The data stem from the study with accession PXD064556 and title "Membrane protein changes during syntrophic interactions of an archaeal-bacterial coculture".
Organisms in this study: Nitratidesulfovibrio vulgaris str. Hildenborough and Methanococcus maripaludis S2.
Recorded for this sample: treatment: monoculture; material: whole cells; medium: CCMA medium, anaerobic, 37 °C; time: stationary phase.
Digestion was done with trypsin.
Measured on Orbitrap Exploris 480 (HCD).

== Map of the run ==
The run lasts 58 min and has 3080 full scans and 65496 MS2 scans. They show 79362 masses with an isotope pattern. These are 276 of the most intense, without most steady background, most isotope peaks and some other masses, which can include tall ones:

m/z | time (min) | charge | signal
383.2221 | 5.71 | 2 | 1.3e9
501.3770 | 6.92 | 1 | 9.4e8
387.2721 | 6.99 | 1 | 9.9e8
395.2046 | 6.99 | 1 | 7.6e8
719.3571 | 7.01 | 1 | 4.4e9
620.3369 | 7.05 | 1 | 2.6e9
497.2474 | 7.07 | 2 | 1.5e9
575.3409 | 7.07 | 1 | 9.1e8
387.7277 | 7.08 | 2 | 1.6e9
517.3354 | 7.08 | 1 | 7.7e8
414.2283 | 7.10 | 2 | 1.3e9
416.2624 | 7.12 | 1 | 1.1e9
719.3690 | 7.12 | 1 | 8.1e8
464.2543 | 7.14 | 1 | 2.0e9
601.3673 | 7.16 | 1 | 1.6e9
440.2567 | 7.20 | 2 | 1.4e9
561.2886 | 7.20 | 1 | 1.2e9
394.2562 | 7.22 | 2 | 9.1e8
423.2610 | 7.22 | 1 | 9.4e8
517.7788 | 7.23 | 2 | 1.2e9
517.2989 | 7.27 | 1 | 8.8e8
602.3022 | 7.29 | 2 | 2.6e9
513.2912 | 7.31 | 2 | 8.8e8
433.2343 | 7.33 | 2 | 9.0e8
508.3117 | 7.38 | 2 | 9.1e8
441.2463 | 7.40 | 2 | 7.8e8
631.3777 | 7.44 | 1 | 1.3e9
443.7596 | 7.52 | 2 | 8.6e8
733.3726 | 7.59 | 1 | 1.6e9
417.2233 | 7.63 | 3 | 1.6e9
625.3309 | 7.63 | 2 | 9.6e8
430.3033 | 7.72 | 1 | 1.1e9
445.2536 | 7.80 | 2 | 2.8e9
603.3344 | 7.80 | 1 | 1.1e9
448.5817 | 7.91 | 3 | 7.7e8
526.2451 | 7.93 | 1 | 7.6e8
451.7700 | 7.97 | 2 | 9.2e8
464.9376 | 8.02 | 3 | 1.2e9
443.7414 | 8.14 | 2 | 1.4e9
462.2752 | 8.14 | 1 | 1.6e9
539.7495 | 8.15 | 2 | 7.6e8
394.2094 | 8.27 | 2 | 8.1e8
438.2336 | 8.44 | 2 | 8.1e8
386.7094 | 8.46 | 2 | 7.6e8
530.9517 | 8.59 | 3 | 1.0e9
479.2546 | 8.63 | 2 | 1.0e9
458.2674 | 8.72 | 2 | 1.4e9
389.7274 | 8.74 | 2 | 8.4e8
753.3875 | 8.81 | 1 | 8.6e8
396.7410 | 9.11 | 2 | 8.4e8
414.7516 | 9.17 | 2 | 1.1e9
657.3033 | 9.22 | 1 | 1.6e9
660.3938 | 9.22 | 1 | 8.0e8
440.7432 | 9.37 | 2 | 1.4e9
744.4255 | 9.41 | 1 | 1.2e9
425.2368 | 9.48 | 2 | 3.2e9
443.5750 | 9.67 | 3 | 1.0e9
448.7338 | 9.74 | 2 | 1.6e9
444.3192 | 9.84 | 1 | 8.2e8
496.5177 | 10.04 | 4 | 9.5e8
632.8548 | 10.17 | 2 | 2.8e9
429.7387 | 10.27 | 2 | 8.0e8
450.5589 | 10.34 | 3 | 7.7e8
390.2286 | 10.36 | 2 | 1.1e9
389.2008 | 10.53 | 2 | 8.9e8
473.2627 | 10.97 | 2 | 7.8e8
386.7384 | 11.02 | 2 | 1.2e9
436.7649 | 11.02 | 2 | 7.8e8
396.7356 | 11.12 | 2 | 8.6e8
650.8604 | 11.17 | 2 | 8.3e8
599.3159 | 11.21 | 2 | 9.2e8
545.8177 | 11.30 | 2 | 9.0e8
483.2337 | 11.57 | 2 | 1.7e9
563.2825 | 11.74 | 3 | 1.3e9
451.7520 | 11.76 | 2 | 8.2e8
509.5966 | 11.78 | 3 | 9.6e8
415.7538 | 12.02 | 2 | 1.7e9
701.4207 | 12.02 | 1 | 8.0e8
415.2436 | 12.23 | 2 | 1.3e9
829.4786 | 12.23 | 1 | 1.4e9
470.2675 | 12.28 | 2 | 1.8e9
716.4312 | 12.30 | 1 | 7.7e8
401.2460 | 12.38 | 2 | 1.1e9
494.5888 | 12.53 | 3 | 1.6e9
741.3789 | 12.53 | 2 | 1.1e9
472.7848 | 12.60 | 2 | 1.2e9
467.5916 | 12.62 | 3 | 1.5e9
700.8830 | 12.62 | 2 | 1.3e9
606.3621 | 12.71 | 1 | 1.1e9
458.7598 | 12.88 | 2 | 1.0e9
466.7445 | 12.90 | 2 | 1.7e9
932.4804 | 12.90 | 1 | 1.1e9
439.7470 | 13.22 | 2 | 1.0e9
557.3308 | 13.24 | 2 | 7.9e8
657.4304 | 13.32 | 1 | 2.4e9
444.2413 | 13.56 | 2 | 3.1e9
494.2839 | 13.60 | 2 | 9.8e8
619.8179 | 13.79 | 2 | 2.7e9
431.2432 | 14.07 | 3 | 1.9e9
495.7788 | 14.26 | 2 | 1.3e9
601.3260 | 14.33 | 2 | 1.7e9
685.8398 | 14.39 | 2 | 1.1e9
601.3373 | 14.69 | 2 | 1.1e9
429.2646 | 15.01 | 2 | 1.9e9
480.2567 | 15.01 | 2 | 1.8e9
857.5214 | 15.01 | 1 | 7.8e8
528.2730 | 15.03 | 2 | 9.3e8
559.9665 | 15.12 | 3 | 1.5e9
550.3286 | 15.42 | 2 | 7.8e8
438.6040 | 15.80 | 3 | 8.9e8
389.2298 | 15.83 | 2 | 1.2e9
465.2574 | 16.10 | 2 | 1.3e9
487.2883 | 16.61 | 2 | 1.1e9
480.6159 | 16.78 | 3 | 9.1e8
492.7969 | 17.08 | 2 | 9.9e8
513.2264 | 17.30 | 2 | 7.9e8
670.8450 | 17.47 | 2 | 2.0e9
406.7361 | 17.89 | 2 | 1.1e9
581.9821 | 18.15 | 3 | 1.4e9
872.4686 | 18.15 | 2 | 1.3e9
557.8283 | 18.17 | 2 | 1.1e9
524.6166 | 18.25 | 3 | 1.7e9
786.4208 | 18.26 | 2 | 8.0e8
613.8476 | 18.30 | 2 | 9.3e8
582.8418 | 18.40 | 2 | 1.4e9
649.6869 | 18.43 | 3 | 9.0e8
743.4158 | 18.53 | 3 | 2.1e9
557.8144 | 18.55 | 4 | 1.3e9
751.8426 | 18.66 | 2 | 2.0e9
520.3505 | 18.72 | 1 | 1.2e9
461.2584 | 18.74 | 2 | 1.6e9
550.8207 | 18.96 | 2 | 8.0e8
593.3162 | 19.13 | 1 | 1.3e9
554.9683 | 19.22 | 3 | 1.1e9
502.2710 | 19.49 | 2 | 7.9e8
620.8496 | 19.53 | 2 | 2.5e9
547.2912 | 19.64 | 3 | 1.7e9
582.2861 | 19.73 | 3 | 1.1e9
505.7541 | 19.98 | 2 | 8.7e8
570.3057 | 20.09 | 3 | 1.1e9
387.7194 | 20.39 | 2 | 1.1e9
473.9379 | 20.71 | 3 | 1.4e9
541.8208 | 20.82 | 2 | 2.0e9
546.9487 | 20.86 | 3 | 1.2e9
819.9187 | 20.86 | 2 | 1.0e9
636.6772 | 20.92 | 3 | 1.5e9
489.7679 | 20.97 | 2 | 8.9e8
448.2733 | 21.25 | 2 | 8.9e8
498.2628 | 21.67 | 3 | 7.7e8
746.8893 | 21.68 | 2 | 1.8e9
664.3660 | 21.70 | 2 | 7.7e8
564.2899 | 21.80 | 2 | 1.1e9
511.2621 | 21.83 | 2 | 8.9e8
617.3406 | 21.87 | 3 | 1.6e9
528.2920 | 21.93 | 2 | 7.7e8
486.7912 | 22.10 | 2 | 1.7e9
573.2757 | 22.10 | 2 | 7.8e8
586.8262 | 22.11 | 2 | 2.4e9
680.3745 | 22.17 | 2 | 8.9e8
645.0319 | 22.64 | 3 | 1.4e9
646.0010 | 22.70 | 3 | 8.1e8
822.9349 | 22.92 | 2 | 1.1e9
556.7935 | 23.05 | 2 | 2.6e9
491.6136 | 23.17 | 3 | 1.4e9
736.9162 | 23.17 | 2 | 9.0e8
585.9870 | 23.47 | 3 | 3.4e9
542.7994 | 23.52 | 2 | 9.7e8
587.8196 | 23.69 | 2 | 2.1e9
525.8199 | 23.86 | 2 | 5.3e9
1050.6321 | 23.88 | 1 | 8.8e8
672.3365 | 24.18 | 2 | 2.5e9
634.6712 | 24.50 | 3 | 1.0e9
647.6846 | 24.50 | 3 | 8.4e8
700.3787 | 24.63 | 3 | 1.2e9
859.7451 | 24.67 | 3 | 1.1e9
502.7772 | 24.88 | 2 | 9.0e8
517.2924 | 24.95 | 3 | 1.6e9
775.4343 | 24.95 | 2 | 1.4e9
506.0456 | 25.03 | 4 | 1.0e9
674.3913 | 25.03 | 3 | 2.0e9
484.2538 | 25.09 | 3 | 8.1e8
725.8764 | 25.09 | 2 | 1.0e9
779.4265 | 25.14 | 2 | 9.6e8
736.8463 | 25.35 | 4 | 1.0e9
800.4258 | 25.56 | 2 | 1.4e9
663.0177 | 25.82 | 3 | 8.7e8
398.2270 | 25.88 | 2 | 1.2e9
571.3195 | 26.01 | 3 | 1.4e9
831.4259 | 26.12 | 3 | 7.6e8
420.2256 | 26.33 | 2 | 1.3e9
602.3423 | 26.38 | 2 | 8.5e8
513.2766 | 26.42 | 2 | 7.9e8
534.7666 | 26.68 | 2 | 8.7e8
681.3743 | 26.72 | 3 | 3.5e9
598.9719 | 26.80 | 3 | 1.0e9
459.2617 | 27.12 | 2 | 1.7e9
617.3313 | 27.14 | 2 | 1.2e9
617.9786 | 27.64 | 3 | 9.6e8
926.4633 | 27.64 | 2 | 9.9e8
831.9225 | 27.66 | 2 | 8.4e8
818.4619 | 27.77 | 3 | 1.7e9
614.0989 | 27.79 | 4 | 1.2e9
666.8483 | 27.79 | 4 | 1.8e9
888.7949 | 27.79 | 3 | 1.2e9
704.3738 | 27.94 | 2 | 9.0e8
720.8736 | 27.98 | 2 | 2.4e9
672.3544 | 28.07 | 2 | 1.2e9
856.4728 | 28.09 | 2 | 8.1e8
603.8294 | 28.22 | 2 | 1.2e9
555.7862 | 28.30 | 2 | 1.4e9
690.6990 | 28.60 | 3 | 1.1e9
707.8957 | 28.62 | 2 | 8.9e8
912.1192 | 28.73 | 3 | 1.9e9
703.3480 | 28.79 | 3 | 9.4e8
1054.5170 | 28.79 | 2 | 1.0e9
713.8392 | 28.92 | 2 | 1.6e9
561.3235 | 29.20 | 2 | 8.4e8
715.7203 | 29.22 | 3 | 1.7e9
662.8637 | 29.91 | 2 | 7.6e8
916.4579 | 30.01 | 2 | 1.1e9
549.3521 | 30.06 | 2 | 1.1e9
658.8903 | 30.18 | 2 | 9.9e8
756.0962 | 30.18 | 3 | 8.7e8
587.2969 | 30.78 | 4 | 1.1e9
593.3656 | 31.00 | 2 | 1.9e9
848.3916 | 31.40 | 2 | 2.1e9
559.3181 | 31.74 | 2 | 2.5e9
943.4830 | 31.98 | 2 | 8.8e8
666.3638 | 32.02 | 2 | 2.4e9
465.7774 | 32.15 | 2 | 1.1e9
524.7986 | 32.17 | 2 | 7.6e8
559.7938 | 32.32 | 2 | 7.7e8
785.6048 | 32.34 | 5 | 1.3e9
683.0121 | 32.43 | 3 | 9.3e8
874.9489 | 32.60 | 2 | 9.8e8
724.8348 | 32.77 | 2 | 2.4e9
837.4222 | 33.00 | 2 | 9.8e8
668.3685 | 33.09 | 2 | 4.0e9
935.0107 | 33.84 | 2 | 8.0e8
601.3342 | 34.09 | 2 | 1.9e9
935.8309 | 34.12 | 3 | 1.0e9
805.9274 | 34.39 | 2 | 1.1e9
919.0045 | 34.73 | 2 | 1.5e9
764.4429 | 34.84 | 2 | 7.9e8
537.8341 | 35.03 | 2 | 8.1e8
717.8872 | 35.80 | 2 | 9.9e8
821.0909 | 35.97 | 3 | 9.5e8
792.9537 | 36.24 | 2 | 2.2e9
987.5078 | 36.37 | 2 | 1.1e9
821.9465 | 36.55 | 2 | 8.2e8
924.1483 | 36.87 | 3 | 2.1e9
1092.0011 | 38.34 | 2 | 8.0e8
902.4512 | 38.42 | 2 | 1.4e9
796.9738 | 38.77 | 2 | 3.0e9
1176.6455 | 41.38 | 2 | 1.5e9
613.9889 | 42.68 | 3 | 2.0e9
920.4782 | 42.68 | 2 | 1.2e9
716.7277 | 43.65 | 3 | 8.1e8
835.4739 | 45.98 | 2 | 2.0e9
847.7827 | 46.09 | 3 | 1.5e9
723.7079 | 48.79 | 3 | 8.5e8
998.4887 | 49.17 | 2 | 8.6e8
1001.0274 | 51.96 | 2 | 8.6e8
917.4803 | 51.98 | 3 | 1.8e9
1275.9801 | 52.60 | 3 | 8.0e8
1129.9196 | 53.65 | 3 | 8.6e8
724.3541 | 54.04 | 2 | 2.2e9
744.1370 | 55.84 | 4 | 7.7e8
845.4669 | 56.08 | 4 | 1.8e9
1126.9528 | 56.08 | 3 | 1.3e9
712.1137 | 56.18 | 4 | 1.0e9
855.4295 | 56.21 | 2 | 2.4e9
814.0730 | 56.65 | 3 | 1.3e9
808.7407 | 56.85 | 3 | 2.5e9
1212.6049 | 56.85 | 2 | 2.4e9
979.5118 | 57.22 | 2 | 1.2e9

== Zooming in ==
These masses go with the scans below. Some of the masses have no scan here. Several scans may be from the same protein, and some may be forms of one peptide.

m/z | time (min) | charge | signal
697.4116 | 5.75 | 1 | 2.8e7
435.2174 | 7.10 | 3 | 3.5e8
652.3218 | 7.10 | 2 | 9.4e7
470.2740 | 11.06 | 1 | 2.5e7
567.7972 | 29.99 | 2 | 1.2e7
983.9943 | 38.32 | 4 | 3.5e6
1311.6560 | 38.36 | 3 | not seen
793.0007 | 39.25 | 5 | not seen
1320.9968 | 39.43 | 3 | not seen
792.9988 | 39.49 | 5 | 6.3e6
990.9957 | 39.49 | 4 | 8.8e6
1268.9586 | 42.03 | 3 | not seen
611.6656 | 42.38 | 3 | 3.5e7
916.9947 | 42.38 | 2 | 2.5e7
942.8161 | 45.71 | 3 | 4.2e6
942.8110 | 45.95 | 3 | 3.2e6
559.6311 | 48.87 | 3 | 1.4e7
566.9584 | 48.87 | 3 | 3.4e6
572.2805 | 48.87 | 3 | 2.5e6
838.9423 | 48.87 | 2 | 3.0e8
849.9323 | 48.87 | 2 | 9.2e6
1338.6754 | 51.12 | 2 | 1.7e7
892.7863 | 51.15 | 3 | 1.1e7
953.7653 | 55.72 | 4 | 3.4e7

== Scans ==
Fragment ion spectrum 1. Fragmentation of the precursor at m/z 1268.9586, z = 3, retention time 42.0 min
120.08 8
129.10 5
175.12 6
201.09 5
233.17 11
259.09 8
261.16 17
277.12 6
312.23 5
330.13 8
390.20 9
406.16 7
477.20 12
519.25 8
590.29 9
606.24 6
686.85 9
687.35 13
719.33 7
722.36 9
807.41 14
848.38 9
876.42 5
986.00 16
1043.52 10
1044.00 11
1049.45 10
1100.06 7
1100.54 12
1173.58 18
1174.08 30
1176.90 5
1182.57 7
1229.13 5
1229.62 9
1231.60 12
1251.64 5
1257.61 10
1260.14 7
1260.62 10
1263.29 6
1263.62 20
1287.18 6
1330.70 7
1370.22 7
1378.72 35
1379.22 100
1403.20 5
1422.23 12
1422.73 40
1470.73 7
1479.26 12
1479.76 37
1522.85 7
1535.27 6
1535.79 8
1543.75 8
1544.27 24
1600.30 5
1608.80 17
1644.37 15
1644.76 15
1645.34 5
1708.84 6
Putative peptide: IFEEAEENSPSIIFIDEIDAVAPKRDEASGEVER
Probability: 99%
Peak labels:
1379.22 → y25++ M+1
1422.73 → y26++ M+1
1479.76 → y27++ M+1
1378.72 → y25++
1174.08 → y21++ M+1
1263.62 → parent-NH3+++ M+1
1173.58 → y21++
261.16 → b2+
1608.80 → b29++
986.00 → y18++
807.41 → y15++
687.35 → y12++ M+1
1479.26 → y27++
477.20 → int(FEEA)
1422.23 → y26++
233.17 → a2+
1043.52 → y19++
1049.45 → b9+
1257.61 → y11-H2O+
686.85 → y12++
390.20 → b3+
722.36 → y13++
590.29 → b5+
848.38 → b7+
1543.75 → y28++
120.08 → immonium F
330.13 → int(EEA)
519.25 → b4+
1470.73 → y27-NH3++
719.33 → b6+
1100.06 → y20++
1370.22 → y25-NH3++
406.16 → int(FEE)
175.12 → y1+
1263.29 → parent-NH3+++
1535.27 → y28-NH3++
1600.30 → b29-NH3++
876.42 → y8+

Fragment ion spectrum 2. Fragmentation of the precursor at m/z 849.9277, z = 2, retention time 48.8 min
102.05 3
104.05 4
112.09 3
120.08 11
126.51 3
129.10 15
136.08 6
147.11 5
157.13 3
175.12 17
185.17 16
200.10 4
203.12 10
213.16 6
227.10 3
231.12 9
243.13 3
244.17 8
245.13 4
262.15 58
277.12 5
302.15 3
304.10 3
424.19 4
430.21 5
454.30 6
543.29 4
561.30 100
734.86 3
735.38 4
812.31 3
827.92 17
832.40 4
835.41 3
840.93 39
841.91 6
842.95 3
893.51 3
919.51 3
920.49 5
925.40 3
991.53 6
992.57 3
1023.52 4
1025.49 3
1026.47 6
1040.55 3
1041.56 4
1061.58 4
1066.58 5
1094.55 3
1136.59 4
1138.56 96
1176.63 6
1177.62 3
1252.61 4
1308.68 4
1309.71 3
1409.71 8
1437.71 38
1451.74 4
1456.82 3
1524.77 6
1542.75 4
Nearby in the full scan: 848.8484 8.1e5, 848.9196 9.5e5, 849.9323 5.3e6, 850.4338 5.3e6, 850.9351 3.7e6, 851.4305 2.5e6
Putative peptide: MVAQLLTLMDGLESR plus a sodium ion in place of a proton (+21.982 Da), site not determined
Probability: 70%
Close rivals: none of these (30%)
Peak labels:
561.30 → y5+
1138.56 → b10+
262.15 → y2+
840.93 → parent-H2O++
1437.71 → b13+
175.12 → y1+
203.12 → a2+
231.12 → b2+
1409.71 → a13+
1026.47 → y9-NH3+
430.21 → b4+
104.05 → immonium M
200.10 → int(AQ)
245.13 → y2-NH3+
1252.61 → y11-NH3+
1308.68 → b12+
543.29 → b5+
812.31 → y7-NH3+
243.13 → int(LE)
102.05 → immonium E
302.15 → b3+
112.09 → immonium R-NH3
925.40 → y8-NH3+

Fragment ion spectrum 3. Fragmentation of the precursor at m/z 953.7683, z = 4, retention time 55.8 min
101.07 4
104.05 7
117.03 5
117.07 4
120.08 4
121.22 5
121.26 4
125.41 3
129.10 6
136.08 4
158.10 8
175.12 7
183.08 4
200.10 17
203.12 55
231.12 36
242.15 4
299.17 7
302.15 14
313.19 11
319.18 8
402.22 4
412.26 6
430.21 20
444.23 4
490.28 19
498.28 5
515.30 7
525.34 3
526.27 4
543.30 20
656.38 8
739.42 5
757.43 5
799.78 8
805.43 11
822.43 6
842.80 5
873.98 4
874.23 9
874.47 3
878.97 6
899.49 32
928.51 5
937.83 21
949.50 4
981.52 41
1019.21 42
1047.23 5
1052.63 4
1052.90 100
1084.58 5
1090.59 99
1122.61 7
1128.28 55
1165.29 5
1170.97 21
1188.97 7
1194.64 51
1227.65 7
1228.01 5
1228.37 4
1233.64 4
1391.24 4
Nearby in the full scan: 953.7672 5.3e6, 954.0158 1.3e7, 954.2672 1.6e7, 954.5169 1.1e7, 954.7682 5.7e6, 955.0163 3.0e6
Putative peptide: MVAQLLTLMDGLESRGQLVILAATNRPDSIDMALR
Probability: 99%
Peak labels:
1052.90 → y29+++
1090.59 → y30+++
203.12 → a2+
1128.28 → y31+++
1194.64 → y33+++
1019.21 → y28+++
981.52 → y27+++
231.12 → b2+
899.49 → y25+++
937.83 → y26+++
1170.97 → y32+++
430.21 → b4+
543.30 → b5+
490.28 → y4+
200.10 → int(AQ)
302.15 → b3+
313.19 → int(AQL)
805.43 → y7+
656.38 → b6+
799.78 → y22+++
299.17 → int(VAQ)
515.30 → a5+
104.05 → immonium M
175.12 → y1+
878.97 → y16++
822.43 → y15++
412.26 → int(VAQL)
757.43 → b7+
928.51 → y17++
739.42 → b7-H2O+
526.27 → b5-NH3+
242.15 → int(QL)
949.50 → parent-NH3++++
101.07 → immonium Q
402.22 → a4+

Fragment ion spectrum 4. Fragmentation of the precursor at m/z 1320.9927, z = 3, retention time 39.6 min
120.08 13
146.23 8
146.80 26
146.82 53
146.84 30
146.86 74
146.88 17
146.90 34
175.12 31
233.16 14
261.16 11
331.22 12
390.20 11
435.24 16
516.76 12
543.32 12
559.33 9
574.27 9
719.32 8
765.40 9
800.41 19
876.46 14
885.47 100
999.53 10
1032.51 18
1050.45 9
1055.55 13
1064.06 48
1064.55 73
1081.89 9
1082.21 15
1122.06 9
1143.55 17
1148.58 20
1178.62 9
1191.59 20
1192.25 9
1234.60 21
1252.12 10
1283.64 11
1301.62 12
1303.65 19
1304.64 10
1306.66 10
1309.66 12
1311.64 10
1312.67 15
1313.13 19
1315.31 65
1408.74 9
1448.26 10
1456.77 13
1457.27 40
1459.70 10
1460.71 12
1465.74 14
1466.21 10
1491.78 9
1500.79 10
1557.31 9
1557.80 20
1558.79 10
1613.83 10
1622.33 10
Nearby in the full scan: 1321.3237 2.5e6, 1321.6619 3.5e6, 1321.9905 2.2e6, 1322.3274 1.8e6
Against scan 1, the neutral mass is about 156.10 Da heavier. The peaks in common include that scan's b2+, b3+, b6+ and y1+. Moved by the same mass, divided by the ion's charge: that scan's y8+ to 1032.51 (y9+ here), y13++ to 800.41 (y14++ here), y15++ to 885.47 (y16++ here), y18++ to 1064.06 (y19++ here), y25++ to 1456.77 (y26++ here).
Putative peptide: IFEEAEENSPSIIFIDEIDAVAPKRDEASGEVERR
Probability: 90%
Peak labels:
885.47 → y16++
1315.31 → parent-NH3+++
1064.06 → y19++
1457.27 → y26++ M+1
175.12 → y1+
1557.80 → y28++ M+1
1303.65 → y11+
800.41 → y14++
1032.51 → y9+
876.46 → y16-H2O++
233.16 → a2+
1055.55 → y19-NH3++
1456.77 → y26++
120.08 → immonium F
1460.71 → b13+ M+1
331.22 → y2+
516.76 → y9++
261.16 → b2+
390.20 → b3+
1448.26 → y26-NH3++
1459.70 → b13+
999.53 → y18++
1491.78 → y27-NH3++
559.33 → y4+
1557.31 → y28++
574.27 → y10++
719.32 → b6+

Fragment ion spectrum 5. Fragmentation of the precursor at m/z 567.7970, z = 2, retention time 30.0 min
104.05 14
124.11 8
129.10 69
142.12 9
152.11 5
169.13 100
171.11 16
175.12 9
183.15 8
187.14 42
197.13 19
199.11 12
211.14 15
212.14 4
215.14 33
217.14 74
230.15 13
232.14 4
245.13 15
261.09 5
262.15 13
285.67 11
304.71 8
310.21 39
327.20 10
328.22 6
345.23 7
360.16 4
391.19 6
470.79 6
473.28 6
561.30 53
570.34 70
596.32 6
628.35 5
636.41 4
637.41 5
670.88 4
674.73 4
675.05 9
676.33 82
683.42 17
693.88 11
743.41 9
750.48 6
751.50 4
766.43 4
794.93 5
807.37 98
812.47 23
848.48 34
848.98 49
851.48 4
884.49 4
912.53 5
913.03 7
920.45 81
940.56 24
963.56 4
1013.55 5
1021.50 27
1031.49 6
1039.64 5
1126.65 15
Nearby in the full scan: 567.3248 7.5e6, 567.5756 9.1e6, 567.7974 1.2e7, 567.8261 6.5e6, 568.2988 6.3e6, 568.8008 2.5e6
Putative peptide: LTLMDGLESR
Probability: 99%
Peak labels:
807.37 → y7+
676.33 → y6+
920.45 → y8+
217.14 → int(LM-CO)
561.30 → y5+
187.14 → a2+
310.21 → b3-H2O+
215.14 → b2+
1021.50 → y9+
197.13 → b2-H2O+
171.11 → int(GL)
245.13 → int(LM)
104.05 → immonium M
262.15 → y2+
175.12 → y1+
391.19 → y3+
328.22 → b3+
360.16 → int(LMD)

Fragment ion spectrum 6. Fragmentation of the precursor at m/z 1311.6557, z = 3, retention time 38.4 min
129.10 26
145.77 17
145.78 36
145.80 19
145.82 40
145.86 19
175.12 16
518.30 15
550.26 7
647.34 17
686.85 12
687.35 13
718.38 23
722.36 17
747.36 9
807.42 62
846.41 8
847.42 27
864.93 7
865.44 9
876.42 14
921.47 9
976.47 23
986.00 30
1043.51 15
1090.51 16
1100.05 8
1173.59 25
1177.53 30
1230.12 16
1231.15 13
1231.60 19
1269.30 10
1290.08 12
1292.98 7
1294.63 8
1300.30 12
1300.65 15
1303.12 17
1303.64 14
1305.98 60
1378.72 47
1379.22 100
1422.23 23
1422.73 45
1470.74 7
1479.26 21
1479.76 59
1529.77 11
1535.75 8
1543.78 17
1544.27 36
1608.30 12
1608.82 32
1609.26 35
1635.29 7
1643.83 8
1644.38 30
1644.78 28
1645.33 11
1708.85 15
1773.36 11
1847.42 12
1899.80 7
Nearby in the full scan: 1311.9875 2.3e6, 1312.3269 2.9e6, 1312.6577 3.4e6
Against scan 1, the neutral mass is about 128.09 Da heavier. The peaks in common include scan 1's y18++, y19++, y20++, y21++, y25++, y26++, y27++ and y28++. Moved by the same mass: scan 1's b3+ to 518.30 (b4+ here), b4+ to 647.34 (b5+ here), b5+ to 718.38 (b6+ here), b6+ to 847.42 (b7+ here), b7+ to 976.47 (b8+ here).
Putative peptide: KIFEEAEENSPSIIFIDEIDAVAPKRDEASGEVER
Probability: 99%
Peak labels:
1379.22 → y25++ M+1
807.42 → y15++
1305.98 → parent-NH3+++
1479.76 → y27++ M+1
1378.72 → y25++
1422.73 → y26++ M+1
1544.27 → y28++ M+1
1177.53 → b10+
986.00 → y18++
847.42 → b7+
1173.59 → y21++
1422.23 → y26++
976.47 → b8+
718.38 → b6+
1479.26 → y27++
1543.78 → y28++
647.34 → b5+
722.36 → y13++
1090.51 → b9+
175.12 → y1+
1230.12 → y22++
1043.51 → y19++
518.30 → b4+
876.42 → y8+
687.35 → y12++ M+1
686.85 → y12++
1608.30 → y29++
865.44 → y16++ M+1
921.47 → y17++
747.36 → y7+
1100.05 → y20++
1643.83 → y30++
1635.29 → y30-NH3++
1470.74 → y27-NH3++
864.93 → y16++

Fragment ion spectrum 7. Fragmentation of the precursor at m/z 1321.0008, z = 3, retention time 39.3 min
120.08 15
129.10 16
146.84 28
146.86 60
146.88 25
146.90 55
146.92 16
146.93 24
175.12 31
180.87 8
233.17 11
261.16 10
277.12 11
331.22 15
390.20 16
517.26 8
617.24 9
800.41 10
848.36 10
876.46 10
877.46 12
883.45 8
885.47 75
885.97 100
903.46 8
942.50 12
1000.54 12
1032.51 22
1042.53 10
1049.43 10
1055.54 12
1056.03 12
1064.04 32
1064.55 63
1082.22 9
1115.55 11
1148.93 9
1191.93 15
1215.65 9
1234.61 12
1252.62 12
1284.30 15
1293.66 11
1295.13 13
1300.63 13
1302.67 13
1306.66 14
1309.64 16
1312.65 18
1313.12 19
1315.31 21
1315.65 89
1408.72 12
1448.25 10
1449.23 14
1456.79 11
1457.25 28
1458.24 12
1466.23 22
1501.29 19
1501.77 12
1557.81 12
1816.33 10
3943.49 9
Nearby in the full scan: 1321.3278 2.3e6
The same precursor as scan 4 and at about the same time. Shared peaks include scan 4's b2+, b3+, y1+, y2+, y9+, y14++, y16++ and y19++.
Putative peptide: IFEEAEENSPSIIFIDEIDAVAPKRDEASGEVERR
Probability: 90%
Peak labels:
885.97 → y16++ M+1
1315.65 → parent-NH3+++ M+1
885.47 → y16++
1064.55 → y19++ M+1
1064.04 → y19++
175.12 → y1+
1032.51 → y9+
1315.31 → parent-NH3+++
390.20 → b3+
331.22 → y2+
120.08 → immonium F
1055.54 → y19-NH3++
233.17 → a2+
876.46 → y16-H2O++
1049.43 → b9+
261.16 → b2+
848.36 → b7+
1448.25 → y26-NH3++
800.41 → y14++
903.46 → y8+

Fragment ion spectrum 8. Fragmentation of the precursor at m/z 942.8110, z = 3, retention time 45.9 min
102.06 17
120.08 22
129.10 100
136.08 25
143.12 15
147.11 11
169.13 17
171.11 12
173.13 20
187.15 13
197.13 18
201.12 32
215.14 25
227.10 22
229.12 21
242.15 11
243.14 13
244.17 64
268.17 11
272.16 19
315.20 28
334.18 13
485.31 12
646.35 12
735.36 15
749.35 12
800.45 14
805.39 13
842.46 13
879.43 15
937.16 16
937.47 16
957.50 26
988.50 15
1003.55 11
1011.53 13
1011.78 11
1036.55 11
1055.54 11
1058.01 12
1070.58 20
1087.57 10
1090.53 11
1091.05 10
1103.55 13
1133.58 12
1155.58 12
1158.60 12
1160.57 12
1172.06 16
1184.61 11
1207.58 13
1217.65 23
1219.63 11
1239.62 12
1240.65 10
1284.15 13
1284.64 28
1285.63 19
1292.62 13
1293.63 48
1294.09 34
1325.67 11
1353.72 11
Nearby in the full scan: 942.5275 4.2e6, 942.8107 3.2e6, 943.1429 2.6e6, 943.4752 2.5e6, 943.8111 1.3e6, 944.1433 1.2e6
Putative peptide: KIFEEAEENSPSIIFIDEIDAVAPK with a sodium ion in place of a proton (+21.982 Da) (unlocalised)
Probability: 40%
Close rivals: none of these (60%)
Peak labels:
129.10 → y1-H2O+
244.17 → y2+
315.20 → y3+
957.50 → y9+
1217.65 → y11+
120.08 → immonium F
1070.58 → y10+
102.06 → immonium E
842.46 → y8+
805.39 → b14++
485.31 → y5+
1090.53 → y20++
242.15 → int(AVA)
268.17 → int(VAP)
147.11 → y1+

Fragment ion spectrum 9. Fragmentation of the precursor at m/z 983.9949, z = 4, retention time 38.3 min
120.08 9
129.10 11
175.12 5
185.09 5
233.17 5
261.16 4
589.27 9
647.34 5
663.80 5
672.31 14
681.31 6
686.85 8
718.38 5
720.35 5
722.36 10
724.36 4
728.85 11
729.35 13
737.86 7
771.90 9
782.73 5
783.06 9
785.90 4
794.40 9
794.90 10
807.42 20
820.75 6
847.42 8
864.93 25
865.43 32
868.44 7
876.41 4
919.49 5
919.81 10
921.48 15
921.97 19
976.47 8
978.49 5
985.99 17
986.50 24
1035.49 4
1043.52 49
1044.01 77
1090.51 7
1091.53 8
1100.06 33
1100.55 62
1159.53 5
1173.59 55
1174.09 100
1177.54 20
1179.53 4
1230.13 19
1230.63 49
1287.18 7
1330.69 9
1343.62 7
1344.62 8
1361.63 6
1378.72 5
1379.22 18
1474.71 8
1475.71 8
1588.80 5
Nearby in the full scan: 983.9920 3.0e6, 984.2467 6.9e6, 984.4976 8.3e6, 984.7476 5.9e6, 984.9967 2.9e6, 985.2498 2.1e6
The same neutral mass as scan 6, at another charge and at about the same time. Recurring here: that scan's y16++, y17++, y18++, y19++, y20++, y21++, y22++ and y25++.
Putative peptide: KIFEEAEENSPSIIFIDEIDAVAPKRDEASGEVER
Probability: 99%
Peak labels:
1174.09 → y21++ M+1
1044.01 → y19++ M+1
1173.59 → y21++
1230.63 → y22++ M+1
1043.52 → y19++
1100.06 → y20++
865.43 → y16++ M+1
864.93 → y16++
986.50 → y27+++
1177.54 → b10+
807.42 → y15++
1230.13 → y22++
921.97 → y17++ M+1
985.99 → y18++
921.48 → y17++
672.31 → b12-H2O++
729.35 → y7-H2O+
728.85 → b13-H2O++
794.90 → b14++ M+1
722.36 → y13++
771.90 → y14++
783.06 → y21+++ M+1
794.40 → b14++
120.08 → immonium F
589.27 → b10++
847.42 → b7+
976.47 → b8+
1475.71 → b13+ M+1
686.85 → y12++
1091.53 → y20-NH3++
1474.71 → b13+
1344.62 → b12-NH3+
1090.51 → b9+
1343.62 → b12-H2O+
737.86 → b13++
681.31 → b12++
1361.63 → b12+
185.09 → int(SP)
782.73 → y21+++
233.17 → int(IF-CO)
175.12 → y1+
1378.72 → y25++
718.38 → b6+
1159.53 → b10-H2O+
647.34 → b5+
261.16 → int(IF)
785.90 → b14-NH3++
876.41 → y8+

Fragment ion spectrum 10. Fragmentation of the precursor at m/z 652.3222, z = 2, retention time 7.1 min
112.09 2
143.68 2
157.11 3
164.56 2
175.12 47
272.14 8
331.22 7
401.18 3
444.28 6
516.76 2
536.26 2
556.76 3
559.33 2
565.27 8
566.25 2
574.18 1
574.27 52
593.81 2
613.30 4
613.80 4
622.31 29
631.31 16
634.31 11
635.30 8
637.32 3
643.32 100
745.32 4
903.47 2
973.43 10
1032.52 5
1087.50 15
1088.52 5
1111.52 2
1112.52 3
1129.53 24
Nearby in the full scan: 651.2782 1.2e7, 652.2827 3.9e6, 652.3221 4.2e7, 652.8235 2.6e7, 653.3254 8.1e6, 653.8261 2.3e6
Relative to scan 4, this peptide measures about 2657.33 Da lighter. The peaks in common include scan 4's y1+, y2+, y4+, y9+, y9++ and y10++.
Putative peptide: RDEASGEVERR
Probability: 99%
Peak labels:
643.32 → parent-H2O++
574.27 → y10++
175.12 → y1+
1129.53 → b10+
973.43 → b9+
272.14 → b2+
565.27 → b10++
331.22 → y2+
1032.52 → y9+
745.32 → b7+
401.18 → b3+
157.11 → y1-H2O+
556.76 → b10-NH3++
1111.52 → b10-H2O+
516.76 → y9++
903.47 → y8+
559.33 → y4+
112.09 → immonium R-NH3

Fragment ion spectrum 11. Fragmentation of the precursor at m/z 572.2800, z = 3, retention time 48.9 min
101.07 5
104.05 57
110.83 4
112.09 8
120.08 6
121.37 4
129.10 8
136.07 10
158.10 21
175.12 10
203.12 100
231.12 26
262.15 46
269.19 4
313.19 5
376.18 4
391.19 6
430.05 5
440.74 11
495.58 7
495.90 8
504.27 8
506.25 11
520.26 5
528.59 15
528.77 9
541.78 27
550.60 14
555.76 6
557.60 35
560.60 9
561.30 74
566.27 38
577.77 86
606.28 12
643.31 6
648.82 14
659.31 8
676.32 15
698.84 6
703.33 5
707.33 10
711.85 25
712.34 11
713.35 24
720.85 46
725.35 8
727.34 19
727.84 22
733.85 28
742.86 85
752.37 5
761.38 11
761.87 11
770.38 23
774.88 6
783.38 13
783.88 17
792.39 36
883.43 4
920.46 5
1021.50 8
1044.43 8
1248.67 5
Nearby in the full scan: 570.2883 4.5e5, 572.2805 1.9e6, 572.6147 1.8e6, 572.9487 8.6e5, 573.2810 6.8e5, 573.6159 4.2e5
Putative peptide: no peptide assigned

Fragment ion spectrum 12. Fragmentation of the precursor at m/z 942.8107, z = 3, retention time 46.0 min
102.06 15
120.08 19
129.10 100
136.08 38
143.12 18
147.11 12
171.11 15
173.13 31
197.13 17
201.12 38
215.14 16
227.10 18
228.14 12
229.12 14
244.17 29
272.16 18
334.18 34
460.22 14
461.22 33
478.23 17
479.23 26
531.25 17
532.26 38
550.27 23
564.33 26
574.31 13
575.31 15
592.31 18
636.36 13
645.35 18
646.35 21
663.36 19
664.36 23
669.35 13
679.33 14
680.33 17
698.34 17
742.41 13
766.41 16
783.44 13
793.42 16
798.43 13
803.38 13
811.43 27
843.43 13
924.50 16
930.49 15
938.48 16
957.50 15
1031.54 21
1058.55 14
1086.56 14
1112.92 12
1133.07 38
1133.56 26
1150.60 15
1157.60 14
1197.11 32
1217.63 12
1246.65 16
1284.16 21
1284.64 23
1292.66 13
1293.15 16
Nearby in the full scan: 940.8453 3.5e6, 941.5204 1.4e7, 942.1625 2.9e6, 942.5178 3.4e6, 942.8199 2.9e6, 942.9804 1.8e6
Putative peptide: KIFEEAEENSPSIIFIDEIDAVAPK plus a sodium ion in place of a proton (+21.982 Da), site not determined
Probability: 40%
Close rivals: none of these (60%)
Peak labels:
129.10 → y1-H2O+
244.17 → y2+
120.08 → immonium F
957.50 → y9+
102.06 → immonium E
1217.63 → y11+
147.11 → y1+

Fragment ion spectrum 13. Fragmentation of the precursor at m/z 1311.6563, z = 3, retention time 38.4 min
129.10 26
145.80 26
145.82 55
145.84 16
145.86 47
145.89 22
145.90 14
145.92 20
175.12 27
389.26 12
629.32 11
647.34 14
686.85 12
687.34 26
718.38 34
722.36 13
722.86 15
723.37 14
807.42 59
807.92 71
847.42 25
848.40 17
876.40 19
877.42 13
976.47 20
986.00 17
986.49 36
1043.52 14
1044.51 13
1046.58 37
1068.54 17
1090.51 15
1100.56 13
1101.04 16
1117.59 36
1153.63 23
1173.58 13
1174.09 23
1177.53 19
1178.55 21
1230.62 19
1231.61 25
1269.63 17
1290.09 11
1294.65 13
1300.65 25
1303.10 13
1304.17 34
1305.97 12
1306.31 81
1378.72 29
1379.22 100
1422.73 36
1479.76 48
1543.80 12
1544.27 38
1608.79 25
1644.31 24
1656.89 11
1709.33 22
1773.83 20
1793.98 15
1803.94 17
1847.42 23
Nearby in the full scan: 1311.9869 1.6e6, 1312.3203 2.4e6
The same precursor as scan 6 and at about the same time. Recurring here: scan 6's y12++, y13++, y15++, y18++, y19++, y21++, y25++ and y28++.
Putative peptide: KIFEEAEENSPSIIFIDEIDAVAPKRDEASGEVER
Probability: 90%
Peak labels:
807.92 → y15++ M+1
807.42 → y15++
986.49 → y18++ M+1
718.38 → b6+
1378.72 → y25++
175.12 → y1+
847.42 → b7+
1174.09 → y21++ M+1
976.47 → b8+
1177.53 → b10+
876.40 → y8+
986.00 → y18++
1090.51 → b9+
647.34 → b5+
1043.52 → y19++
1173.58 → y21++
722.36 → y13++
1305.97 → parent-NH3+++
1543.80 → y28++
389.26 → b3+
686.85 → y12++
629.32 → b5-H2O+

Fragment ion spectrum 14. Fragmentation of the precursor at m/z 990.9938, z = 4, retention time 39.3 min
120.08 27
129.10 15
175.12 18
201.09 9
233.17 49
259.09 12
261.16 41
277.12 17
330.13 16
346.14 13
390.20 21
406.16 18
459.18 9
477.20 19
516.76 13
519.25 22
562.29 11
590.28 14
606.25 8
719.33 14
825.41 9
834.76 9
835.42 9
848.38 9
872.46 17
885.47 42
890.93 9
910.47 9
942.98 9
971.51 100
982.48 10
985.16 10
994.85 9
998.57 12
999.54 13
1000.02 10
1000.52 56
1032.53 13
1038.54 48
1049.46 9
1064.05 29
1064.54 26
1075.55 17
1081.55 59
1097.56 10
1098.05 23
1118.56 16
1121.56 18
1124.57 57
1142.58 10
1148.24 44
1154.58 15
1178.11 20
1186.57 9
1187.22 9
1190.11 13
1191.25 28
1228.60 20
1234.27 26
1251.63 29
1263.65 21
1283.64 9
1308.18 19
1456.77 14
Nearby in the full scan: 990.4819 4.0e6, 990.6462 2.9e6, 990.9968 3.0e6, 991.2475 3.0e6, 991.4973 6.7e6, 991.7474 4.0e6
Same neutral mass as scan 4, at another charge and at about the same time. Shared peaks include that scan's b3+, b6+, y1+, y9++, y16++, y18++, y19++ and y26++.
Putative peptide: IFEEAEENSPSIIFIDEIDAVAPKRDEASGEVERR
Probability: 99%
Peak labels:
971.51 → y26+++
1081.55 → y29+++
1124.57 → y30+++
1000.52 → y27+++
233.17 → a2+
1038.54 → y28+++
1148.24 → y31+++
885.47 → y16++
261.16 → b2+
1251.63 → y22++
1064.05 → y19++
1191.25 → y32+++
120.08 → immonium F
1234.27 → y33+++
519.25 → b4+
390.20 → b3+
1178.11 → y21++
1308.18 → y23++
477.20 → int(FEEA)
1121.56 → y20++
406.16 → int(FEE)
175.12 → y1+
277.12 → int(FE)
872.46 → y23+++
330.13 → int(EEA)
719.33 → b6+
590.28 → b5+
1456.77 → y26++
999.54 → y18++
516.76 → y9++
259.09 → int(EE)
562.29 → a5+
1049.46 → b9+
834.76 → y22+++
201.09 → int(EA)
848.38 → b7+
459.18 → int(EEAE)
942.98 → y17++

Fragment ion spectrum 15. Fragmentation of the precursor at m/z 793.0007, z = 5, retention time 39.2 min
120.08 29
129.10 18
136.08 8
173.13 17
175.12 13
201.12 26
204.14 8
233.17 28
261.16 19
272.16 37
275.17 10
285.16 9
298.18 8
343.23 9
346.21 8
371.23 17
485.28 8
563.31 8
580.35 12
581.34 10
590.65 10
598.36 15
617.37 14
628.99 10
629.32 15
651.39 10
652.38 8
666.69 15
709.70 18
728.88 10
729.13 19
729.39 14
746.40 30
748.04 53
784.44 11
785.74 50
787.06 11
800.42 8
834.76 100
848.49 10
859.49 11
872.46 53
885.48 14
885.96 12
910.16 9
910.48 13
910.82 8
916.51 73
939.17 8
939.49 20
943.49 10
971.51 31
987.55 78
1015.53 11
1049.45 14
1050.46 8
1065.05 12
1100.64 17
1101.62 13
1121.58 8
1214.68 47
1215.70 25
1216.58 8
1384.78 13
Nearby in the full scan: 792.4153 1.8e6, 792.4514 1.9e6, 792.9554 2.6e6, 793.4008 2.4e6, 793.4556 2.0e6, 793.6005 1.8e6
Same neutral mass as scan 4, in a different charge state and at about the same time. Recurring here: scan 4's b2+, y1+, y14++ and y16++.
Putative peptide: IFEEAEENSPSIIFIDEIDAVAPKRDEASGEVERR
Probability: 90%
Peak labels:
834.76 → y22+++
872.46 → y23+++
748.04 → y20+++
785.74 → y21+++
971.51 → y26+++
120.08 → immonium F
233.17 → a2+
261.16 → b2+
709.70 → y19+++
666.69 → y18+++
629.32 → y17+++ M+1
1049.45 → b9+
885.48 → y16++
175.12 → y1+
628.99 → y17+++
590.65 → y16+++
910.16 → y24+++
800.42 → y14++
1121.58 → y20++
298.18 → int(PSI)
939.17 → y25+++
Further peaks fit a co-eluting peptide: TVAVNLAGIEGTLAAGK, charge 2, m/z 792.95; its peaks: b2+ 201.12, y2+ 204.14, b3+ 272.16, y3+ 275.17, y4+ 346.21, b4+ 371.23, b5+ 485.28, b6+ 598.36, y8+ 746.40, y9+ 859.49, y10+ 916.51, y11+ 987.55, y12+ 1100.64, y13+ 1214.68, y15+ 1384.78

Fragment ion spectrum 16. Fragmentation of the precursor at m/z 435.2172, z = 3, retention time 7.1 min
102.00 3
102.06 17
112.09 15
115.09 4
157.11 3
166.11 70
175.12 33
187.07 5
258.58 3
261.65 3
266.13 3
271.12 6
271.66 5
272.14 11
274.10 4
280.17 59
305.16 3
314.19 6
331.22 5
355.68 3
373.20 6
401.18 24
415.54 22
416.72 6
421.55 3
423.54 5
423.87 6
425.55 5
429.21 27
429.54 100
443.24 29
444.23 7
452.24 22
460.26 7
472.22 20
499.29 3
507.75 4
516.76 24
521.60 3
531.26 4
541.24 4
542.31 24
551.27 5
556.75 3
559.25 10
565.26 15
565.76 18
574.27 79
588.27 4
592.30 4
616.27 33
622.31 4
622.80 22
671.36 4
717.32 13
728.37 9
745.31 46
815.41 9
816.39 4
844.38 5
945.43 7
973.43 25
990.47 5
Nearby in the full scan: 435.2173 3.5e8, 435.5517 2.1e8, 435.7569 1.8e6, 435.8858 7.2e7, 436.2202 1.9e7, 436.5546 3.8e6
The same neutral mass as scan 10, in a different charge state and at about the same time. Recurring here: that scan's b3+, b7+, b9+, b10++, y1+, y2+, y9++ and y10++.
Putative peptide: RDEASGEVERR
Probability: 99%
Peak labels:
429.54 → parent-NH3+++
574.27 → y10++
166.11 → y2++
280.17 → y4++
745.31 → b7+
616.27 → b6+
175.12 → y1+
443.24 → y3-NH3+
429.21 → parent-H2O+++
973.43 → b9+
401.18 → b3+
542.31 → y4-NH3+
516.76 → y9++
452.24 → y8++
472.22 → b4+
565.76 → y10-NH3++
102.06 → immonium E
565.26 → b10++
112.09 → immonium R-NH3
717.32 → a7+
272.14 → b2+
559.25 → b5+
815.41 → y7-NH3+
728.37 → y6-NH3+
460.26 → y3+
945.43 → a9+
271.12 → b5-H2O++
314.19 → y2-NH3+
373.20 → y6++
416.72 → y7++
187.07 → int(GE)
844.38 → b8+
331.22 → y2+
271.66 → y4-NH3++
507.75 → y9-H2O++
816.39 → a8+
541.24 → b5-H2O+
588.27 → a6+
531.26 → a5+
274.10 → int(SGE)
157.11 → y1-H2O+
556.75 → b10-NH3++

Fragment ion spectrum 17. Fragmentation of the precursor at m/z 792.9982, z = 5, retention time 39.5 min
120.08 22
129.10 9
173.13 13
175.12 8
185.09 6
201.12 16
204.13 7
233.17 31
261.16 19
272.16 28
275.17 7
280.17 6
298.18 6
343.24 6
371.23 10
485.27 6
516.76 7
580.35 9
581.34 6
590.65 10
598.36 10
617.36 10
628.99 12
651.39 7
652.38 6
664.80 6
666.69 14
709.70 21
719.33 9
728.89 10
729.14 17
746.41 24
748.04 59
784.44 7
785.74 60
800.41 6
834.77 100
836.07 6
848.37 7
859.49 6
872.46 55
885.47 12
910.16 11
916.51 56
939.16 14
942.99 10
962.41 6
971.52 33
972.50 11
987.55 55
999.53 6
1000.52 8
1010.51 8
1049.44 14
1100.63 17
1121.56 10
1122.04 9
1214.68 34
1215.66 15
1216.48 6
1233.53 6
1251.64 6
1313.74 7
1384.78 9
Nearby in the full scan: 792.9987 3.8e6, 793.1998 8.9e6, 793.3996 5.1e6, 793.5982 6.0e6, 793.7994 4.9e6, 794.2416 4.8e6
Same neutral mass as scan 4, at another charge and at about the same time. Shared peaks include that scan's b2+, b6+, y1+, y9++, y14++, y16++ and y18++.
Putative peptide: IFEEAEENSPSIIFIDEIDAVAPKRDEASGEVERR
Probability: 99%
Peak labels:
834.77 → y22+++
785.74 → y21+++
748.04 → y20+++
872.46 → y23+++
971.52 → y26+++
233.17 → a2+
120.08 → immonium F
709.70 → y19+++
261.16 → b2+
939.16 → y25+++
1049.44 → b9+
666.69 → y18+++
885.47 → y16++
628.99 → y17+++
910.16 → y24+++
590.65 → y16+++
1121.56 → y20++
942.99 → y17++
719.33 → b6+
175.12 → y1+
1000.52 → y27+++
848.37 → b7+
516.76 → y9++
800.41 → y14++
298.18 → int(PSI)
1233.53 → b11+
185.09 → int(SP)
280.17 → y4++
1251.64 → y22++
999.53 → y18++
962.41 → b8+
Further peaks fit a co-eluting peptide: TVAVNLAGIEGTLAAGK, charge 2, m/z 792.95; its peaks: b2+ 201.12, y2+ 204.13, b3+ 272.16, y3+ 275.17, b4+ 371.23, b5+ 485.27, b6+ 598.36, y7+ 617.36, y8+ 746.41, y9+ 859.49, y10+ 916.51, y11+ 987.55, y12+ 1100.63, y13+ 1214.68, y14+ 1313.74, y15+ 1384.78

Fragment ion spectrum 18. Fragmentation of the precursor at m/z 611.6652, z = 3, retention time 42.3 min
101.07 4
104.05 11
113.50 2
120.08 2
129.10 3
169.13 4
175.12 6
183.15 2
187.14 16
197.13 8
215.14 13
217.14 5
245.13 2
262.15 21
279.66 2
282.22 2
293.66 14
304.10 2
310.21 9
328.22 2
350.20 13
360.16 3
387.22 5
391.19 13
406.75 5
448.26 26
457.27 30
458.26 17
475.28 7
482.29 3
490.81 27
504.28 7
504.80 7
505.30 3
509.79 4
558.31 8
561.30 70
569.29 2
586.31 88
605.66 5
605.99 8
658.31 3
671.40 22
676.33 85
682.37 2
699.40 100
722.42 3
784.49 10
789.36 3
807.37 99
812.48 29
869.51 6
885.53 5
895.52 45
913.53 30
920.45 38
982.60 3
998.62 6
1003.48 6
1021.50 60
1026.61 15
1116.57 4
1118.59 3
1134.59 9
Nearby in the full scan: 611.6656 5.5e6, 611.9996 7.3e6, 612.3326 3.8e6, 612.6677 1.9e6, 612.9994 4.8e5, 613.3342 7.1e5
Against scan 5, this peptide measures about 698.39 Da heavier. Shared peaks include that scan's y1+, y2+, y3+, y5+, y6+, y7+, y8+ and y9+. Shifted by that mass: scan 5's b2+ to 913.53 (b8+ here), b3+ to 1026.61 (b9+ here).
Putative peptide: RMVAQLLTLMDGLESR
Probability: 99%
Peak labels:
699.40 → b6+
807.37 → y7+
586.31 → b5+
676.33 → y6+
561.30 → y5+
1021.50 → y9+
895.52 → b8-H2O+
920.45 → y8+
457.27 → b8++
913.53 → b8+
812.48 → b7+
448.26 → b8-H2O++
671.40 → a6+
262.15 → y2+
458.26 → b4+
187.14 → int(LT-CO)
1026.61 → b9+
293.66 → b5++
391.19 → y3+
215.14 → int(LT)
350.20 → b6++
104.05 → immonium M
784.49 → a7+
310.21 → int(LLT-H2O)
1134.59 → y10+
197.13 → int(LT-H2O)
605.99 → parent-NH3+++
504.80 → b9-H2O++
504.28 → y4+
175.12 → y1+
1003.48 → y9-H2O+
998.62 → a9+
605.66 → parent-H2O+++
387.22 → b3+
885.53 → a8+
406.75 → b7++
1116.57 → y10-H2O+
101.07 → immonium Q
658.31 → y6-H2O+
505.30 → b9-NH3++
789.36 → y7-H2O+
360.16 → int(LMD)
682.37 → b6-NH3+
569.29 → b5-NH3+
328.22 → int(LLT)
304.10 → int(MDG)

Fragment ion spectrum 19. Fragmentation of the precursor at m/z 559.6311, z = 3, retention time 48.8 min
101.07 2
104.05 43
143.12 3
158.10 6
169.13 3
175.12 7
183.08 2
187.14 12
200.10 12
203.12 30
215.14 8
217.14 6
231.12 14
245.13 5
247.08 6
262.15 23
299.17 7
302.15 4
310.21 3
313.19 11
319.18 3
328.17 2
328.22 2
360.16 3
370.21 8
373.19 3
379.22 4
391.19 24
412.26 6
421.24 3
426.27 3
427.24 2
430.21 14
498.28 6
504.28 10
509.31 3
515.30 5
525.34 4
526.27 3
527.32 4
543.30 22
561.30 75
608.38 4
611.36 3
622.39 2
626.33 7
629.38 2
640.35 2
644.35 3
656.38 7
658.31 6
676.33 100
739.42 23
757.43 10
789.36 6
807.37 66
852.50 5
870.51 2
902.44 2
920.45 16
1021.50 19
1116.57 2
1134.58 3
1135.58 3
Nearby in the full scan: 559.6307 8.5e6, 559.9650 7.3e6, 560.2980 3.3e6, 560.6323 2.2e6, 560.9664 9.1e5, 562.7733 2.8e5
Relative to scan 18, the neutral mass is about 156.10 Da lighter. The peaks in common include scan 18's y3+, y4+, y5+, y6+, y7+, y8+, y9+ and y10+. Shifted by that mass: that scan's b3+ to 231.12 (b2+ here), b4+ to 302.15 (b3+ here), b5+ to 430.21 (b4+ here), b6+ to 543.30 (b5+ here), b7+ to 656.38 (b6+ here).
Putative peptide: MVAQLLTLMDGLESR
Probability: 99%
Peak labels:
676.33 → y6+
561.30 → y5+
807.37 → y7+
104.05 → immonium M
203.12 → a2+
391.19 → y3+
739.42 → b7-H2O+
262.15 → y2+
543.30 → b5+
1021.50 → y9+
920.45 → y8+
430.21 → b4+
231.12 → b2+
200.10 → int(AQ)
187.14 → int(LT-CO)
313.19 → int(AQL)
504.28 → y4+
757.43 → b7+
215.14 → int(LT)
299.17 → int(VAQ)
656.38 → b6+
175.12 → y1+
789.36 → y7-H2O+
658.31 → y6-H2O+
412.26 → int(VAQL)
247.08 → int(MD)
852.50 → b8-H2O+
515.30 → a5+
245.13 → y2-NH3+
302.15 → b3+
526.27 → b5-NH3+
426.27 → int(AQLL)
1135.58 → y10+ M+1
373.19 → y3-H2O+
1134.58 → y10+
360.16 → int(LMD)
310.21 → int(LLT-H2O)
902.44 → y8-H2O+
870.51 → b8+
1116.57 → b10+
328.22 → int(LLT)
101.07 → immonium Q

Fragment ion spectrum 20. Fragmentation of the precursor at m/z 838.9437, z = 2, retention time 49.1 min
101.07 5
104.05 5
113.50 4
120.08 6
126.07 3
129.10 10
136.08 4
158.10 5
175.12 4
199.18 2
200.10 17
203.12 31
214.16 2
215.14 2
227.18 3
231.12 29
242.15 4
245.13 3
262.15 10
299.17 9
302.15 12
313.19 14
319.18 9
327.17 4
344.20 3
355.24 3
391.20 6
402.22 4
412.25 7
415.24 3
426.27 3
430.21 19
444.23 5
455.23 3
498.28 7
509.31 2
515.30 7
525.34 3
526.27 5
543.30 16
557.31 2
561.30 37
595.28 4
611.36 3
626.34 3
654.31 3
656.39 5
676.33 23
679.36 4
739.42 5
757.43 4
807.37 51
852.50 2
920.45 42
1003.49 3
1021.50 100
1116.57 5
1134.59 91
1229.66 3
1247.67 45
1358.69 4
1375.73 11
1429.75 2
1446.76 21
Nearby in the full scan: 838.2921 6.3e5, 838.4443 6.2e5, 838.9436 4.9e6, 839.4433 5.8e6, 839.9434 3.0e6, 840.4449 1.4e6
The same neutral mass as scan 19, at another charge and at about the same time. Shared peaks include scan 19's y2+, y3+, y5+, y6+, y7+, y8+, y9+ and y10+.
Putative peptide: MVAQLLTLMDGLESR
Probability: 99%
Peak labels:
1021.50 → y9+
1134.59 → y10+
807.37 → y7+
1247.67 → y11+
920.45 → y8+
561.30 → y5+
203.12 → a2+
231.12 → b2+
676.33 → y6+
1446.76 → y13+
430.21 → b4+
200.10 → int(AQ)
543.30 → b5+
313.19 → int(AQL)
302.15 → b3+
1375.73 → y12+
262.15 → y2+
299.17 → int(VAQ)
515.30 → a5+
412.25 → int(VAQL)
391.20 → y3+
1116.57 → b10+
739.42 → b7-H2O+
104.05 → immonium M
101.07 → immonium Q
526.27 → b5-NH3+
656.39 → b6+
402.22 → a4+
175.12 → y1+
242.15 → int(QL)
679.36 → y12-H2O++
757.43 → b7+
426.27 → int(AQLL)
1229.66 → y11-H2O+
245.13 → int(LM)
355.24 → int(QLL)
1003.49 → y9-H2O+
227.18 → int(LL)
1429.75 → y13-NH3+
214.16 → int(QL-CO)
852.50 → b8-H2O+
199.18 → int(LL-CO)
215.14 → int(LT)

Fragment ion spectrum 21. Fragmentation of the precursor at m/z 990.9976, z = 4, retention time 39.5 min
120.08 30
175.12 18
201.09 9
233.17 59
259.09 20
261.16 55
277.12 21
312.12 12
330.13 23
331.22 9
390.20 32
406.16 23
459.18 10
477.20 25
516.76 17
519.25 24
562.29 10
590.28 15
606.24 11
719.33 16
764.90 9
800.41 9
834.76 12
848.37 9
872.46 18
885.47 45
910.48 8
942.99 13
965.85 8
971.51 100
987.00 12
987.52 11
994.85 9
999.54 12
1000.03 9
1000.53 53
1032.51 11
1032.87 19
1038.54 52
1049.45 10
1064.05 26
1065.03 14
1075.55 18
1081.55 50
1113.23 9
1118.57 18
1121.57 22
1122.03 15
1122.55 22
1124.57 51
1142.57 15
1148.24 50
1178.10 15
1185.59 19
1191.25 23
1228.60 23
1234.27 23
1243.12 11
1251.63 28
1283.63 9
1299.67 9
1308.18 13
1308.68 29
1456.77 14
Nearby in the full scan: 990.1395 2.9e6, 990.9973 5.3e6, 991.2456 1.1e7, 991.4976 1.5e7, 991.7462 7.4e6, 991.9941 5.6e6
The same neutral mass as scan 4, at another charge and at about the same time. Recurring here: that scan's y2+, y9+, y9++, y14++, y16++, y18++, y19++ and y26++.
Putative peptide: IFEEAEENSPSIIFIDEIDAVAPKRDEASGEVERR
Probability: 99%
Peak labels:
971.51 → y26+++
233.17 → a2+
261.16 → b2+
1000.53 → y27+++
1038.54 → y28+++
1124.57 → y30+++
1148.24 → y31+++
1081.55 → y29+++
885.47 → y16++
390.20 → b3+
120.08 → immonium F
1308.68 → y23++ M+1
1251.63 → y22++
1064.05 → y19++
477.20 → int(FEEA)
519.25 → b4+
1191.25 → y32+++
330.13 → int(EEA)
406.16 → int(FEE)
1234.27 → y33+++
1121.57 → y20++
277.12 → int(FE)
259.09 → int(EE)
872.46 → y23+++
175.12 → y1+
516.76 → y9++
719.33 → b6+
590.28 → b5+
1178.10 → y21++
1456.77 → y26++
1308.18 → y23++
942.99 → y17++
999.54 → y18++
312.12 → int(EEA-H2O)
834.76 → y22+++
1032.51 → y9+
1243.12 → y22-NH3++
1049.45 → b9+
562.29 → a5+
459.18 → int(EEAE)
201.09 → int(EA)
764.90 → y13++
848.37 → b7+
1299.67 → y23-NH3++
331.22 → y2+
800.41 → y14++

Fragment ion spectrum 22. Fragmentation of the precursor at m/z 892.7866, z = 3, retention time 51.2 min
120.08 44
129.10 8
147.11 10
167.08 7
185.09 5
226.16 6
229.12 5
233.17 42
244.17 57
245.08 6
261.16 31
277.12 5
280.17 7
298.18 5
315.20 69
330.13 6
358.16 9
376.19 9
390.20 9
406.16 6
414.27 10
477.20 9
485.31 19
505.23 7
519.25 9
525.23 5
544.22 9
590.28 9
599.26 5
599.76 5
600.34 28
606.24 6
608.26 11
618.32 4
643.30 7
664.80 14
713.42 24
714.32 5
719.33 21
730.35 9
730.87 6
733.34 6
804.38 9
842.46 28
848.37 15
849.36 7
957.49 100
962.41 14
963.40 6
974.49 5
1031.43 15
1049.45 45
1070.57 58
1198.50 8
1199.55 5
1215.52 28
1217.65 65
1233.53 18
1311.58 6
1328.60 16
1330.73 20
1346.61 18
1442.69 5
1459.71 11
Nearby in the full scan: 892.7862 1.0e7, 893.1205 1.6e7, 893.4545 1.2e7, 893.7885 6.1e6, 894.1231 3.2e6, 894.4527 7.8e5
Against scan 1, the neutral mass is about 1128.52 Da lighter. Recurring here: scan 1's b2+, b3+, b4+, b5+, b6+, b7+ and b9+.
Putative peptide: IFEEAEENSPSIIFIDEIDAVAPK
Probability: 99%
Peak labels:
957.49 → y9+
315.20 → y3+
1217.65 → y11+
1070.57 → y10+
244.17 → y2+
1049.45 → b9+
120.08 → immonium F
233.17 → a2+
261.16 → b2+
1215.52 → b11-H2O+
600.34 → y6+
842.46 → y8+
713.42 → y7+
719.33 → b6+
1330.73 → y12+
485.31 → y5+
1233.53 → b11+
1346.61 → b12+
1328.60 → b12-H2O+
1031.43 → b9-H2O+
848.37 → b7+
962.41 → b8+
1459.71 → b13+
414.27 → y4+
147.11 → y1+
376.19 → int(FID)
590.28 → b5+
519.25 → b4+
358.16 → int(IDE)
477.20 → int(FEEA)
390.20 → b3+
129.10 → y1-H2O+
167.08 → int(SP-H2O)
505.23 → int(FIDE)
245.08 → int(DE)
330.13 → int(EEA)
226.16 → y2-H2O+
406.16 → int(FEE)
298.18 → y3-NH3+
229.12 → int(ID)
185.09 → int(SP)
277.12 → int(FE)

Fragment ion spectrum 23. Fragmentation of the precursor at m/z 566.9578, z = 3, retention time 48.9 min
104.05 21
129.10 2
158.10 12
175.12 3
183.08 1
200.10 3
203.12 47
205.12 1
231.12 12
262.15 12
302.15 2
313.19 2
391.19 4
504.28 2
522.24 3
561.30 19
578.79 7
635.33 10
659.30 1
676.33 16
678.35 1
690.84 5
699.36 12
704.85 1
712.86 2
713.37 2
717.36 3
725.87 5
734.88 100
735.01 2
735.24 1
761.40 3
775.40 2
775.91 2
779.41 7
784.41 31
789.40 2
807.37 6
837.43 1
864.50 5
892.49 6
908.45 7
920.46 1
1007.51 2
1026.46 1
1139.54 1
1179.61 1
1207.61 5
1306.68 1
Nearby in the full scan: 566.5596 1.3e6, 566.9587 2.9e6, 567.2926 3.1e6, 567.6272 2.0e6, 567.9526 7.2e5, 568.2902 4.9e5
Putative peptide: unknown

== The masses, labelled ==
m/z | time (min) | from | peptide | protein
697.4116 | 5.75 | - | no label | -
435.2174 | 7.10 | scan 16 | RDEASGEVERR | CDC48 cell division cycle protein family member (Q6M0U2)
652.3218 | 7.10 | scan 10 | RDEASGEVERR | CDC48 cell division cycle protein family member (Q6M0U2)
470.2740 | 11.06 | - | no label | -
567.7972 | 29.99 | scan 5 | LTLMDGLESR | CDC48 cell division cycle protein family member (Q6M0U2)
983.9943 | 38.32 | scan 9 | KIFEEAEENSPSIIFIDEIDAVAPKRDEASGEVER | CDC48 cell division cycle protein family member (Q6M0U2)
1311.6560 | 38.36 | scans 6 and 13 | KIFEEAEENSPSIIFIDEIDAVAPKRDEASGEVER | CDC48 cell division cycle protein family member (Q6M0U2)
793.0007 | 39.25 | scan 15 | IFEEAEENSPSIIFIDEIDAVAPKRDEASGEVERR | CDC48 cell division cycle protein family member (Q6M0U2)
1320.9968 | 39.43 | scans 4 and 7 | IFEEAEENSPSIIFIDEIDAVAPKRDEASGEVERR | CDC48 cell division cycle protein family member (Q6M0U2)
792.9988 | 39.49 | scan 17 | IFEEAEENSPSIIFIDEIDAVAPKRDEASGEVERR | CDC48 cell division cycle protein family member (Q6M0U2)
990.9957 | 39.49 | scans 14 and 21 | IFEEAEENSPSIIFIDEIDAVAPKRDEASGEVERR | CDC48 cell division cycle protein family member (Q6M0U2)
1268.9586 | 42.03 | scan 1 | IFEEAEENSPSIIFIDEIDAVAPKRDEASGEVER | CDC48 cell division cycle protein family member (Q6M0U2)
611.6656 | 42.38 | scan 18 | RMVAQLLTLMDGLESR | CDC48 cell division cycle protein family member (Q6M0U2)
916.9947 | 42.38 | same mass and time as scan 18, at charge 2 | RMVAQLLTLMDGLESR | CDC48 cell division cycle protein family member (Q6M0U2)
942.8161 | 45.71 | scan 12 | KIFEEAEENSPSIIFIDEIDAVAPK and a sodium ion in place of a proton (+21.982 Da), position not fixed by the fragments (only a guess) | CDC48 cell division cycle protein family member (Q6M0U2), if the peptide is right
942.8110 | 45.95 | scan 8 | KIFEEAEENSPSIIFIDEIDAVAPK + a sodium ion in place of a proton (+21.982 Da) (site open) (only a guess) | CDC48 cell division cycle protein family member (Q6M0U2), if the peptide is right
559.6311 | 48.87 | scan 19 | MVAQLLTLMDGLESR | CDC48 cell division cycle protein family member (Q6M0U2)
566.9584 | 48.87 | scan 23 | no label | -
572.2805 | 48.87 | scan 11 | no label | -
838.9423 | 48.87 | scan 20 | MVAQLLTLMDGLESR | CDC48 cell division cycle protein family member (Q6M0U2)
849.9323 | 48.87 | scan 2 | MVAQLLTLMDGLESR and a sodium ion in place of a proton (+21.982 Da), position not fixed by the fragments (uncertain) | CDC48 cell division cycle protein family member (Q6M0U2), if the peptide is right
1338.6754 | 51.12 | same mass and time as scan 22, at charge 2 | IFEEAEENSPSIIFIDEIDAVAPK | CDC48 cell division cycle protein family member (Q6M0U2)
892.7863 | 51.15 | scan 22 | IFEEAEENSPSIIFIDEIDAVAPK | CDC48 cell division cycle protein family member (Q6M0U2)
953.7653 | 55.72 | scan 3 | MVAQLLTLMDGLESRGQLVILAATNRPDSIDMALR | CDC48 cell division cycle protein family member (Q6M0U2)

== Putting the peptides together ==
- Scans 1, 3, 4, 5, 6, 7, 9, 10, 13, 14, 15, 16, 17, 18, 19, 20, 21 and 22: 9 peptides of CDC48 cell division cycle protein family member (MMP0176, Q6M0U2). These scans cover residues 261-331 of its 788 residues. Scans 2, 8 and 12 may belong here too.